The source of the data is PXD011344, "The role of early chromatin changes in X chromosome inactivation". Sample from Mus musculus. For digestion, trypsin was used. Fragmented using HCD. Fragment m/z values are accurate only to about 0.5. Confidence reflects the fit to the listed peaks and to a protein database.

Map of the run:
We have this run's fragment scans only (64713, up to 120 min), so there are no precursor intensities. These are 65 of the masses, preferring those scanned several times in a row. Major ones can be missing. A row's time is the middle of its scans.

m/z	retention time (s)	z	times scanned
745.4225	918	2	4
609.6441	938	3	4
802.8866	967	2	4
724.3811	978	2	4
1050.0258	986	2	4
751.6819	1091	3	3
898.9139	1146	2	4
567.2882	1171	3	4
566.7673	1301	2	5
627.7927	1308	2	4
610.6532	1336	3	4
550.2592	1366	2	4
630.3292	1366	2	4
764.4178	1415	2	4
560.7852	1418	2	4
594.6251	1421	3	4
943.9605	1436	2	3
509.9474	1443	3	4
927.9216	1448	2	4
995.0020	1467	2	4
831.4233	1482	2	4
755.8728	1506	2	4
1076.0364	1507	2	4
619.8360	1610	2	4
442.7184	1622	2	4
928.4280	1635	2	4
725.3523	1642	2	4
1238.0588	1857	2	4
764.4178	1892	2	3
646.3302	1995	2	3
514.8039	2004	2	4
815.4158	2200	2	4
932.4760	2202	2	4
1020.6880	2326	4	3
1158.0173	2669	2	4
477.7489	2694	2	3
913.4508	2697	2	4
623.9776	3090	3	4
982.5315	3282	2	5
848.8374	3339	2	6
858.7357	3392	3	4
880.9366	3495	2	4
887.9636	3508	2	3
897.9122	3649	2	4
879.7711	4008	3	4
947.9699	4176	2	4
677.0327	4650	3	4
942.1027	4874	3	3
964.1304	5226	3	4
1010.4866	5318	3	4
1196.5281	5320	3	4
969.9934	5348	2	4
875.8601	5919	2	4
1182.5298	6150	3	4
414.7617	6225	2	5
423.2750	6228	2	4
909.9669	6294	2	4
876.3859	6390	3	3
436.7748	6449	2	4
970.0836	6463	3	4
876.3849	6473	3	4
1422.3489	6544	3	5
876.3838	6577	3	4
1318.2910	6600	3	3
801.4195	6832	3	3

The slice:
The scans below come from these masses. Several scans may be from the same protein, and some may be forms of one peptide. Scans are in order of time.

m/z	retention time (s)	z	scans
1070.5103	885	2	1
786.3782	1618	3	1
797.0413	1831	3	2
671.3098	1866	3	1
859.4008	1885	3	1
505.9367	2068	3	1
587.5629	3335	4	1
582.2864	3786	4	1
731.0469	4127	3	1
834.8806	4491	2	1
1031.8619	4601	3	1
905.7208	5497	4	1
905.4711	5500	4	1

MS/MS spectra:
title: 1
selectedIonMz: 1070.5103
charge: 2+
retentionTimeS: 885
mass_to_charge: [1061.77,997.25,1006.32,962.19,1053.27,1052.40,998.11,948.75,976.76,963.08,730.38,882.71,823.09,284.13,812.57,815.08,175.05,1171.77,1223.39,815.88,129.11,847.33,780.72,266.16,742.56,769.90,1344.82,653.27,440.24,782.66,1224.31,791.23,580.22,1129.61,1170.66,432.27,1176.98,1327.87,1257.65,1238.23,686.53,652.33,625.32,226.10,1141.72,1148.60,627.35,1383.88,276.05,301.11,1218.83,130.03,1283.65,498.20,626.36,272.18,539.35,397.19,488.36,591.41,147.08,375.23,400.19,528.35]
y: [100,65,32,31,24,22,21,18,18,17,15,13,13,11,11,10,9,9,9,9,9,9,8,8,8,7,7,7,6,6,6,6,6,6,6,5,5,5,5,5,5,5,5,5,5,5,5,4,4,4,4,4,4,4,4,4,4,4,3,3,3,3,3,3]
Peak labels: y1 +K at 147.08 | y3 +HR at 440.24 | y4 +V at 539.35 | y9 at 1129.61 | y10 +K at 1257.65 | y11 +S at 1344.82 | y13++ +SE at 780.72 | y16++ +GYD at 948.75 | y17++ +P at 997.25 | b5 at 580.22 | y1-H2O at 129.11 | b3-H2O at 284.13 | p-H2O++ at 1061.77
Best match: FPGYDSESKEFNAEVHRK [0.90]

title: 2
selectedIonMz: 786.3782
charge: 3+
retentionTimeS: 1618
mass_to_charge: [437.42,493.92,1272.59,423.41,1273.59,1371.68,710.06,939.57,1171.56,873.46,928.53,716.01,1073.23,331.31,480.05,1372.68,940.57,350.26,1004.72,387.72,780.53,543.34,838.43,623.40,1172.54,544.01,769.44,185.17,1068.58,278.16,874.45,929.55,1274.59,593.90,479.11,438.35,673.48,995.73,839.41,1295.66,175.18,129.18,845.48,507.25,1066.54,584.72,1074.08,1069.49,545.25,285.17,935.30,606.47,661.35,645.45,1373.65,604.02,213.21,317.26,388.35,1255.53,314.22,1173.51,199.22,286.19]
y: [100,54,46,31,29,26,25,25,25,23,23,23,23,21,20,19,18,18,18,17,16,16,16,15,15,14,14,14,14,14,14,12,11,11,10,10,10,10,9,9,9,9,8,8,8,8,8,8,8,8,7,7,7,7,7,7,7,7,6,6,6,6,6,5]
Peak labels: y1 +R at 175.18 | y5 at 623.40 | y7 +NT at 838.43 | y8 +T at 939.57 | y9 +E at 1068.58 | y10 +C at 1171.56 | y11 +T at 1272.59 | y12 +V at 1371.68 | y18++ at 1004.72 | y19++ +H at 1073.23 | y19+++ at 716.01 | b2 +VL at 213.21 | b3 +H at 350.26 | b8 at 873.46 | b9++ +I at 493.92 | b10++ +V at 543.34 | b11++ +T at 593.90 | b12++ +C at 645.45 | b13++ +E at 710.06 | y5-NH3 at 606.47 | y11-NH3 at 1255.53 | y18-H2O++ at 995.73 | b6-H2O at 661.35 | a2 at 185.17 | a8 at 845.48 | y3 or b8++ at 437.42 | p-H2O+++ at 780.53 | y7 iso1 at 839.41 | b8 iso1 at 874.45 | y8 iso1 at 940.57 | y9 iso1 at 1069.49 | y10 iso1 at 1172.54 | y11 iso1 at 1273.59 | y12 iso1 at 1372.68
Best match: VLHEAEGHIVTCETNTGEVYR [0.99]

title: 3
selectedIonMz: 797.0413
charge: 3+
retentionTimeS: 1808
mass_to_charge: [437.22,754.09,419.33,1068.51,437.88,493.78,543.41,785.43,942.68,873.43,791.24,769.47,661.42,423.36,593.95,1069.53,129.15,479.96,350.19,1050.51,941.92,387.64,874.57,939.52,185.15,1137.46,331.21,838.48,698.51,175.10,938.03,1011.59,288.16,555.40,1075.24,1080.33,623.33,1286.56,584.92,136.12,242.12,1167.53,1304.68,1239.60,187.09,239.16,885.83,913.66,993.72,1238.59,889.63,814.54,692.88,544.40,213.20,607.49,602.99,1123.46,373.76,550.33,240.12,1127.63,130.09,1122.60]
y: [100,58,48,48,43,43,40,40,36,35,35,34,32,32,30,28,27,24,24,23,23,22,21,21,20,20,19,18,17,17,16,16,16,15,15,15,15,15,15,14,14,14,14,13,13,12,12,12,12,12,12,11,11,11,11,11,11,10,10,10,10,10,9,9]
Compared with scan 2, this peptide measures about 31.99 Da heavier. The peaks in common include scan 2's b9++, b10++, b11++, y1, y5, y7, y8 and y9. Moved by the same mass, divided by the ion's charge: that scan's b12++ to 661.42, y11 to 1304.68.
Peak labels: y1 +R at 175.10 | y3 +VY at 437.22 | y5 +GE at 623.33 | y7 +NT at 838.48 | y8 +T at 939.52 | y9 +E at 1068.51 | y11 +TC[Dioxidation] at 1304.68 | b2 +VL at 213.20 | b3 +H at 350.19 | b5 +EA at 550.33 | b8 +EGH at 873.43 | b9++ +I at 493.78 | b10++ +V at 543.41 | b11++ +T at 593.95 | b12++ +C[Dioxidation] at 661.42 | y3-H2O at 419.33 | y9-H2O at 1050.51 | y11-H2O at 1286.56 | y18-H2O++ at 1011.59 | b11-H2O++ at 584.92 | a2 at 185.15 | p-H2O+++ at 791.24 | immonium Y at 136.12 | b8 iso1 at 874.57 | y9 iso1 at 1069.53
Best match: VLHEAEGHIVTC[Dioxidation]ETNTGEVYR [0.90]

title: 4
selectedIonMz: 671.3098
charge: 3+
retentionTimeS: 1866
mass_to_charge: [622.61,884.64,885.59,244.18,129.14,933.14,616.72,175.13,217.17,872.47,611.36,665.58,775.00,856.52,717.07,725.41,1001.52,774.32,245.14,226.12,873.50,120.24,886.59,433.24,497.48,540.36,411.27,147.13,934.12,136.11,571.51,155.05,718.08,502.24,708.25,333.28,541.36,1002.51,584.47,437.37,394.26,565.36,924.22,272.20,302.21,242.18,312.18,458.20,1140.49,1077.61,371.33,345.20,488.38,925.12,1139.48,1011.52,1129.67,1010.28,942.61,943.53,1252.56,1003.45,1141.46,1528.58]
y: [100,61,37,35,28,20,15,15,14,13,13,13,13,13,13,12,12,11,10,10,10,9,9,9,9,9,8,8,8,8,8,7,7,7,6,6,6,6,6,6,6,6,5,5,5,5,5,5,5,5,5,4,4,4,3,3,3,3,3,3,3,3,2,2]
Compared with scan 1, this peptide measures about 128.10 Da lighter. Moved by the same mass, divided by the ion's charge: that scan's y3 to 312.18 (y2 here), y4 to 411.27 (y3 here), y9 to 1001.52 (y8 here), y10 to 1129.67 (y9 here), y13++ to 717.07 (y12++ here).
Peak labels: y1 +R at 175.13 | y2 +H at 312.18 | y3 +V at 411.27 | y4 +E at 540.36 | y5 +A at 611.36 | y6 +N at 725.41 | y7 +F at 872.47 | y8 +E at 1001.52 | y9 +K at 1129.67 | y9++ at 565.36 | y12++ +SES at 717.07 | y13++ +D at 774.32 | y15++ +GY at 884.64 | y16++ +P at 933.14 | y16+++ at 622.61 | b3 +FPG at 302.21 | b9 at 1011.52 | b10 +E at 1140.49 | y3-NH3 at 394.26 | b8-H2O++ at 433.24 | b9-H2O++ at 497.48 | a2 at 217.17 | p-H2O+++ at 665.58 | immonium Y at 136.11 | y8 iso1 at 1002.51 | b10 iso1 at 1141.46
Best match: FPGYDSESKEFNAEVHR [0.99]

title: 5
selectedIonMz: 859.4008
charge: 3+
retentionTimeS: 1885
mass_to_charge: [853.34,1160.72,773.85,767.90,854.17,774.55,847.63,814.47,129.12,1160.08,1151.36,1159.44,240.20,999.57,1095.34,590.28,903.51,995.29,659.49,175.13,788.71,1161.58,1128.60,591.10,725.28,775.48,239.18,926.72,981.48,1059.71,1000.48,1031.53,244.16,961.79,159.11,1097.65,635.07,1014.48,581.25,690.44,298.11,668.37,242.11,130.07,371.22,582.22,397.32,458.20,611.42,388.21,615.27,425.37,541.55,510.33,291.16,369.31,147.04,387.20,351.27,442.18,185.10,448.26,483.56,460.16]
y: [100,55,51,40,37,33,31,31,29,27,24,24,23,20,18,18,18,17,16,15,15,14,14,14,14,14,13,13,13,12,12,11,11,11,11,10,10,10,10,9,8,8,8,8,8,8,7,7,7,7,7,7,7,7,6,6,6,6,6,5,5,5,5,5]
Peak labels: y1 +R at 175.13 | y3 +HL at 425.37 | y5 +SF at 659.49 | y6 +D at 774.55 | y7 +E at 903.51 | y8 +Q at 1031.53 | y9 +E at 1160.72 | y14++ at 926.72 | y15++ +H at 995.29 | y16++ +E at 1059.71 | y17++ +A at 1095.34 | y18++ +E at 1159.44 | y18+++ at 773.85 | b3 +EKE at 387.20 | b4 +A at 458.20 | b8 at 999.57 | y8-NH3 at 1014.48 | b2-H2O at 240.20 | b3-H2O at 369.31 | b8-H2O at 981.48 | b10-H2O++ at 635.07 | immonium W at 159.11 | y6 iso1 at 775.48 | b8 iso1 at 1000.48 | y9 iso1 at 1161.58
Best match: EKEAEHFKTWEEQEDSFHLR via the M+1 peak [0.99]

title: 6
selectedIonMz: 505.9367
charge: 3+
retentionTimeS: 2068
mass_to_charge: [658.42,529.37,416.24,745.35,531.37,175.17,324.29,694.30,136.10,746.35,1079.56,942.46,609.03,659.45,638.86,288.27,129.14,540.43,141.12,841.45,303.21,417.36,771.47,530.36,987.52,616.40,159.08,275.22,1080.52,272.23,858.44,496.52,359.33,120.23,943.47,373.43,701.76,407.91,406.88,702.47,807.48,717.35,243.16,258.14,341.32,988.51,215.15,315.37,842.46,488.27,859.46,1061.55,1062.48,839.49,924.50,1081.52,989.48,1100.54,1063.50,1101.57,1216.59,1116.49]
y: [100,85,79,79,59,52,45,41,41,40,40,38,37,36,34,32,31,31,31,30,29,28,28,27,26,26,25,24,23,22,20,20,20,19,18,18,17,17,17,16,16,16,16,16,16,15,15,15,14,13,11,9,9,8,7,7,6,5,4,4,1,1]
Peak labels: y1 +R at 175.17 | y2 +Q at 303.21 | y3 +L at 416.24 | y4 +L at 529.37 | y5 +E at 658.42 | y6 +L at 771.47 | b3 +AMR at 359.33 | b4 +E at 488.27 | b5 +Q at 616.40 | b6 +E at 745.35 | b6++ at 373.43 | b7 +L at 858.44 | b8 +E at 987.52 | b9 +L at 1100.54 | b7-NH3 at 841.45 | y3 iso1 at 417.36 | y4 iso1 at 530.36 | y5 iso1 at 659.45 | b6 iso1 at 746.35 | b7-NH3 iso1 at 842.46 | b7 iso1 at 859.46 | b8 iso1 at 988.51 | b9 iso1 at 1101.57
Best match: AMREQELELLQR [0.99]

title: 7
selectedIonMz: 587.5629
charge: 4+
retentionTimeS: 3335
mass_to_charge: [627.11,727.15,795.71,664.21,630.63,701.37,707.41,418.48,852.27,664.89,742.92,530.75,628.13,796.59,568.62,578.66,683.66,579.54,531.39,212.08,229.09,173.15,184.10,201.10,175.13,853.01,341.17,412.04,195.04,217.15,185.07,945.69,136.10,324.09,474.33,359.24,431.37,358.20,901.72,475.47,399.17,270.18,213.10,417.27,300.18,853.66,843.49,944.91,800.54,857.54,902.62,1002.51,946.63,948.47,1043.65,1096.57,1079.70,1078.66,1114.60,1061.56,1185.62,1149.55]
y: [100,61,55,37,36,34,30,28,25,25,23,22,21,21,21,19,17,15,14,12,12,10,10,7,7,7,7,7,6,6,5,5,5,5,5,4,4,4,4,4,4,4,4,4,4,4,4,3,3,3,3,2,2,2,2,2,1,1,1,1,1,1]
Peak labels: y1 +R at 175.13 | y10++ at 578.66 | y11++ +P at 627.11 | y11+++ at 418.48 | y12++ +L at 683.66 | y13++ +S at 727.15 | y14++ +H at 795.71 | y14+++ at 530.75 | y15++ +I at 852.27 | y15+++ at 568.62 | y16++ +V at 901.72 | y17++ +S at 944.91 | y17+++ at 630.63 | y18+++ +T at 664.21 | y19+++ +E at 707.41 | b2 +NN at 229.09 | b3 +E at 358.20 | b2-NH3 at 212.08 | b3-NH3 at 341.17 | a2 at 201.10
Best match: NNETSVIHSLPFGELLAGHRR [0.99]

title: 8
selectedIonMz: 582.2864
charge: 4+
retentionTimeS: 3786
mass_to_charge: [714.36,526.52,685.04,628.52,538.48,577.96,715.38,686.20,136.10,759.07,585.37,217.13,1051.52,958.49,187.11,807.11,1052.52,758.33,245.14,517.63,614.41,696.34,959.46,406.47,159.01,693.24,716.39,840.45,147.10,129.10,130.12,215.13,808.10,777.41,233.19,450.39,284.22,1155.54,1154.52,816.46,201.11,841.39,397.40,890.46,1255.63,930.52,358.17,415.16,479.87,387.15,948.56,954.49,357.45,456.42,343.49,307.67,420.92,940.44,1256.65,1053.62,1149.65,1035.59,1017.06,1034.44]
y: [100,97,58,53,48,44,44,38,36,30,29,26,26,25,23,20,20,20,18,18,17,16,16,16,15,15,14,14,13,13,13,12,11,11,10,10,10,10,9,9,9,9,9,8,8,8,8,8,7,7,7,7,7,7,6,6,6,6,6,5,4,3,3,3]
Peak labels: y1 +K at 147.10 | y3 +FR at 450.39 | y5 +NE at 693.24 | y6 +F at 840.45 | y6++ at 420.92 | y7 +N at 954.49 | y8 +P at 1051.52 | y8++ at 526.52 | y9 +C at 1154.52 | y10 +T at 1255.63 | y10++ at 628.52 | y11++ +L at 685.04 | y12++ +F at 758.33 | y13++ +P at 807.11 | y13+++ at 538.48 | b3 +ERE at 415.16 | b5 +LG at 585.37 | b6 +E at 714.36 | b7++ +P at 406.47 | b8 +F at 958.49 | b8++ at 479.87 | y1-H2O at 129.10 | y8-NH3 at 1034.44 | b6-H2O at 696.34 | b8-H2O at 940.44 | a3 at 387.15 | b6 iso1 at 715.38 | y6 iso1 at 841.39 | b8 iso1 at 959.46 | y8 iso1 at 1052.52 | y10 iso1 at 1256.65
Best match: ERELGEPFLTCPNFNEFRK [0.99]

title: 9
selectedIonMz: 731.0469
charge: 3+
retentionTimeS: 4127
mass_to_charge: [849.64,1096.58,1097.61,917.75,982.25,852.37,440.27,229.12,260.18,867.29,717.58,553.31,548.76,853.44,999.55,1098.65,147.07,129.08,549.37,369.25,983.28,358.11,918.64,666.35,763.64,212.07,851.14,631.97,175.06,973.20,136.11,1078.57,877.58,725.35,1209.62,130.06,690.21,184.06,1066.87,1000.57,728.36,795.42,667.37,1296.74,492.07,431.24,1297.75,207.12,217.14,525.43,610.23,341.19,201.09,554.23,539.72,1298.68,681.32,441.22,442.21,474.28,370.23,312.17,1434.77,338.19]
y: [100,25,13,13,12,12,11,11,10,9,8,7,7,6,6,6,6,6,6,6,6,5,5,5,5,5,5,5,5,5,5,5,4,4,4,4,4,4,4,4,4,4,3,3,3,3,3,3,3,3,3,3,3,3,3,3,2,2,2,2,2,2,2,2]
Compared with scan 7, the neutral mass is about 156.10 Da lighter. Recurring here: scan 7's b2, b3 and y1. Shifted by that mass, divided by the ion's charge: that scan's y14++ to 717.58 (y13++ here).
Peak labels: y1 +R at 175.06 | y2 +H at 312.17 | y3 +G at 369.25 | y4 +A at 440.27 | y5 +L at 553.31 | y6 +L at 666.35 | y7 +E at 795.42 | y8 +G at 852.37 | y9 +F at 999.55 | y10 +P at 1096.58 | y11 +L at 1209.62 | y12 +S at 1296.74 | y13++ +H at 717.58 | y17++ at 917.75 | y18++ +E at 982.25 | b2 +NN at 229.12 | b3 +E at 358.11 | b2-NH3 at 212.07 | b3-NH3 at 341.19 | a2 at 201.09 | y16++ or b16-H2O++ at 867.29 | y3 iso1 at 370.23 | y5 iso1 at 554.23 | y8 iso1 at 853.44 | y9 iso1 at 1000.57 | y10 iso1 at 1097.61 | y12 iso1 at 1297.75
Best match: NNETSVIHSLPFGELLAGHR [0.99]

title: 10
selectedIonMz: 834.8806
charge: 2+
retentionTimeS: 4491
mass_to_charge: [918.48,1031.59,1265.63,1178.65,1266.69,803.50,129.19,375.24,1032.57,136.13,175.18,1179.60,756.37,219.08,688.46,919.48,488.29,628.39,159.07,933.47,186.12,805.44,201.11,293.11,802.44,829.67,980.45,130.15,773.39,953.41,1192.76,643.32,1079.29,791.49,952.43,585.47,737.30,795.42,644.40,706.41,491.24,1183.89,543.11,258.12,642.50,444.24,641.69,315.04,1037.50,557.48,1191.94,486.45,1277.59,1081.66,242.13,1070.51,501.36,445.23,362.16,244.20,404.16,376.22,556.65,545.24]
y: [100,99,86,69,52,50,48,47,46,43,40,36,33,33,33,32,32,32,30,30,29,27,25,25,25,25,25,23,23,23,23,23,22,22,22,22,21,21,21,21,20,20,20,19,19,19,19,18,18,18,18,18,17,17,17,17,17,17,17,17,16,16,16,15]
Peak labels: y1 +R at 175.18 | y3 +AE at 375.24 | y4 +I at 488.29 | y6 +TV at 688.46 | y7 +D at 803.50 | y8 +D at 918.48 | y9 +L at 1031.59 | y10 +F at 1178.65 | y11 +S at 1265.63 | b2 +DC at 219.08 | b4 +GQ at 404.16 | b5 +S at 491.24 | b2-H2O at 201.11 | b3-H2O at 258.12 | b12-NH3 at 1277.59 | a9 at 953.41 | y3 iso1 at 376.22 | y8 iso1 at 919.48 | y9 iso1 at 1032.57 | y10 iso1 at 1179.60 | y11 iso1 at 1266.69
Best match: DCGQSFLDDTVIAER [0.99]

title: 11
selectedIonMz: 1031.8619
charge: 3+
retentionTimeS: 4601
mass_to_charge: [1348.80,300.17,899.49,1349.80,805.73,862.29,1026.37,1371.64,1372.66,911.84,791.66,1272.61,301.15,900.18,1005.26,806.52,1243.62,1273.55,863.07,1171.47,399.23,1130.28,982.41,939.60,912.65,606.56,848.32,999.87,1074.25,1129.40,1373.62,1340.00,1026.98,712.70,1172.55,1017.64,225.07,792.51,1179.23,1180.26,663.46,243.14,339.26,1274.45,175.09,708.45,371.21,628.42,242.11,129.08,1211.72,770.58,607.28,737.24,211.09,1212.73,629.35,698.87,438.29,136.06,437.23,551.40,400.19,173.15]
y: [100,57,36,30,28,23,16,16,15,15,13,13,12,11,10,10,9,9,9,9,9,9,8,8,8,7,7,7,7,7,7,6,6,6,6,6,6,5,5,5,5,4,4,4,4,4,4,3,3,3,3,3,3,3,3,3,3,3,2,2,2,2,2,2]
Relative to scan 2, the neutral mass is about 736.45 Da heavier. Recurring here: that scan's y1, y8, y10, y11 and y12. Shifted by that mass, divided by the ion's charge: scan 2's b9++ to 862.29 (b16++ here), b10++ to 911.84 (b17++ here).
Peak labels: y1 +R at 175.09 | y3 +VY at 437.23 | y8 at 939.60 | y10 +CE at 1171.47 | y11 +T at 1272.61 | y12 +V at 1371.64 | y21++ at 1179.23 | y24+++ +PIK at 899.49 | b2 +[Acetyl]-SI at 243.14 | b3 +G at 300.17 | b4 +V at 399.23 | b13++ at 708.45 | b15++ +GH at 805.73 | b16++ +I at 862.29 | b17++ +V at 911.84 | b2-H2O at 225.07 | a4 at 371.21 | immonium Y at 136.06 | b4 iso1 at 400.19 | y10 iso1 at 1172.55 | y11 iso1 at 1273.55 | y12 iso1 at 1372.66
Best match: [Acetyl]-SIGVPIKVLHEAEGHIVTCETNTGEVYR [0.90]

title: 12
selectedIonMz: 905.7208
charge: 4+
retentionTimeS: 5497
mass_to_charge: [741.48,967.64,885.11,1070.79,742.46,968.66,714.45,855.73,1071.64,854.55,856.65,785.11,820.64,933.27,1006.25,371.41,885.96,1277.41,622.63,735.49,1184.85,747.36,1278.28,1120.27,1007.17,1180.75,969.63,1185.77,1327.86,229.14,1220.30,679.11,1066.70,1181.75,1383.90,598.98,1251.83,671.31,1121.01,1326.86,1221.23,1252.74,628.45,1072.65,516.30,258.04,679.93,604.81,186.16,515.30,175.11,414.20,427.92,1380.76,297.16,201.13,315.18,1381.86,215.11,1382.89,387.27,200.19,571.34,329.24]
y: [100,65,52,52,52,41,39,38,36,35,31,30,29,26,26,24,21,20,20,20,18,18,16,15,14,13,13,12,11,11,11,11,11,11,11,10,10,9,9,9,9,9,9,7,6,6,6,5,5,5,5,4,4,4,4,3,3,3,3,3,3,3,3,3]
Peak labels: y1 +R at 175.11 | y3 +VL at 387.27 | y4 +E at 516.30 | y6 +PQ at 741.48 | y7 +I at 854.55 | y7++ at 427.92 | y8 +L at 967.64 | y9 +V at 1066.70 | y10 +N at 1180.75 | y11 +A at 1251.83 | y12 +E at 1380.76 | b4 at 515.30 | b12++ at 679.11 | b13++ +I at 735.49 | b14++ +V at 785.11 | b15++ +A at 820.64 | b16++ +A at 855.73 | b17+++ +T at 604.81 | b18+++ +A at 628.45 | b19++ +Q at 1006.25 | b19+++ at 671.31 | b20++ +E at 1070.79 | b20+++ at 714.45 | b21++ +V at 1120.27 | b21+++ at 747.36 | b22++ +E at 1184.85 | b23++ +A at 1220.30 | b24++ +N at 1277.41 | b25++ +V at 1326.86 | b25+++ at 885.11 | b18-H2O++ at 933.27 | b6++ or y6++ at 371.41 | y6 iso1 at 742.46 | y8 iso1 at 968.66 | y10 iso1 at 1181.75 | y11 iso1 at 1252.74 | y12 iso1 at 1381.86
Best match: MVFHPEREGGSEIVAATAQEVEANVLIPQEVLR via the M+1 peak [0.85]; or none of these [0.15]

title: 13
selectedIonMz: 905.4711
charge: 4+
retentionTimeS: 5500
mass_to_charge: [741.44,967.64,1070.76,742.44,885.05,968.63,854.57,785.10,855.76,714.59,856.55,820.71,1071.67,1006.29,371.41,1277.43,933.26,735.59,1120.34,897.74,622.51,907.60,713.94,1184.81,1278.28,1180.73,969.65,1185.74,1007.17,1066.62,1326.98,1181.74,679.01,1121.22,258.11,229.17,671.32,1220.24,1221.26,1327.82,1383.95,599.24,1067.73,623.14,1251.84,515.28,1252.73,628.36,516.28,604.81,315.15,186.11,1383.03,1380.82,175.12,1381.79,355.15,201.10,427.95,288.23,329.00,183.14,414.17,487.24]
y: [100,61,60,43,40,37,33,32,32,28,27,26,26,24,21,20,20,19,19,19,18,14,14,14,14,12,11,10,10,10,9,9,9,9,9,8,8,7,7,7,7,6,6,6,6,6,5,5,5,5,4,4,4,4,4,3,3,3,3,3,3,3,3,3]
Peak labels: y1 +R at 175.12 | y2 +L at 288.23 | y7 at 854.57 | y7++ at 427.95 | y8 +L at 967.64 | y10 +NV at 1180.73 | y11 +A at 1251.84 | y12 +E at 1380.82 | b4 at 515.28 | b4++ at 258.11 | b12++ at 679.01 | b13++ +I at 735.59 | b14++ +V at 785.10 | b15++ +A at 820.71 | b19++ at 1006.29 | b20++ +E at 1070.76 | b21++ +V at 1120.34 | b22++ +E at 1184.81 | b23++ +A at 1220.24 | b24++ +N at 1277.43 | b25++ +V at 1326.98 | b25+++ at 885.05 | b17-H2O++ at 897.74 | b18-H2O++ at 933.26 | b6++ or y6++ at 371.41 | y6 or b6 at 741.44 | y8 iso1 at 968.63 | y10 iso1 at 1181.74 | y11 iso1 at 1252.73 | y12 iso1 at 1381.79
Best match: MVFHPEREGGSEIVAATAQEVEANVLIPQEVLR [0.99]

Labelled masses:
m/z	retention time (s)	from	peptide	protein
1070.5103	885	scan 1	FPGYDSESKEFNAEVHRK	Rpl5
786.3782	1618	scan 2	VLHEAEGHIVTCETNTGEVYR	Snrpd3
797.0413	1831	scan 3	VLHEAEGHIVTC[Dioxidation]ETNTGEVYR	Snrpd3
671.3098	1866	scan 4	FPGYDSESKEFNAEVHR	Rpl5
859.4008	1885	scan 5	EKEAEHFKTWEEQEDSFHLR via the M+1 peak	Cactin
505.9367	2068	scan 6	AMREQELELLQR	Cactin
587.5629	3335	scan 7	NNETSVIHSLPFGELLAGHRR	Peg3
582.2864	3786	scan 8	ERELGEPFLTCPNFNEFRK	Peg3
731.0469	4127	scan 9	NNETSVIHSLPFGELLAGHR	Peg3
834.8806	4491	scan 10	DCGQSFLDDTVIAER	Peg3
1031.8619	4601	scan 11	[Acetyl]-SIGVPIKVLHEAEGHIVTCETNTGEVYR	Snrpd3
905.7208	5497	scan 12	MVFHPEREGGSEIVAATAQEVEANVLIPQEVLR via the M+1 peak	Peg3
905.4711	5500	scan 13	MVFHPEREGGSEIVAATAQEVEANVLIPQEVLR	Peg3

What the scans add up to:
- Scans 1 and 4: 2 peptides of Large ribosomal subunit protein uL18 (Rpl5, P47962). These scans cover residues 180-197 of its 297 residues.
- Scans 2, 3 and 11: 2 peptides of Small nuclear ribonucleoprotein Sm D3 (Snrpd3, P62320). These scans cover residues 2-29 of its 126 residues.
- Scans 5 and 6: 2 peptides of Splicing factor Cactin (Cactin, Q9CS00). These scans cover residues 281-312 of its 772 residues.
- Scans 7, 8, 9, 10, 12 and 13: 5 peptides of Paternally-expressed gene 3 protein (Peg3, Q3URU2). These scans cover residues 494-512, 826-846 and 1321-1368 of its 1571 residues.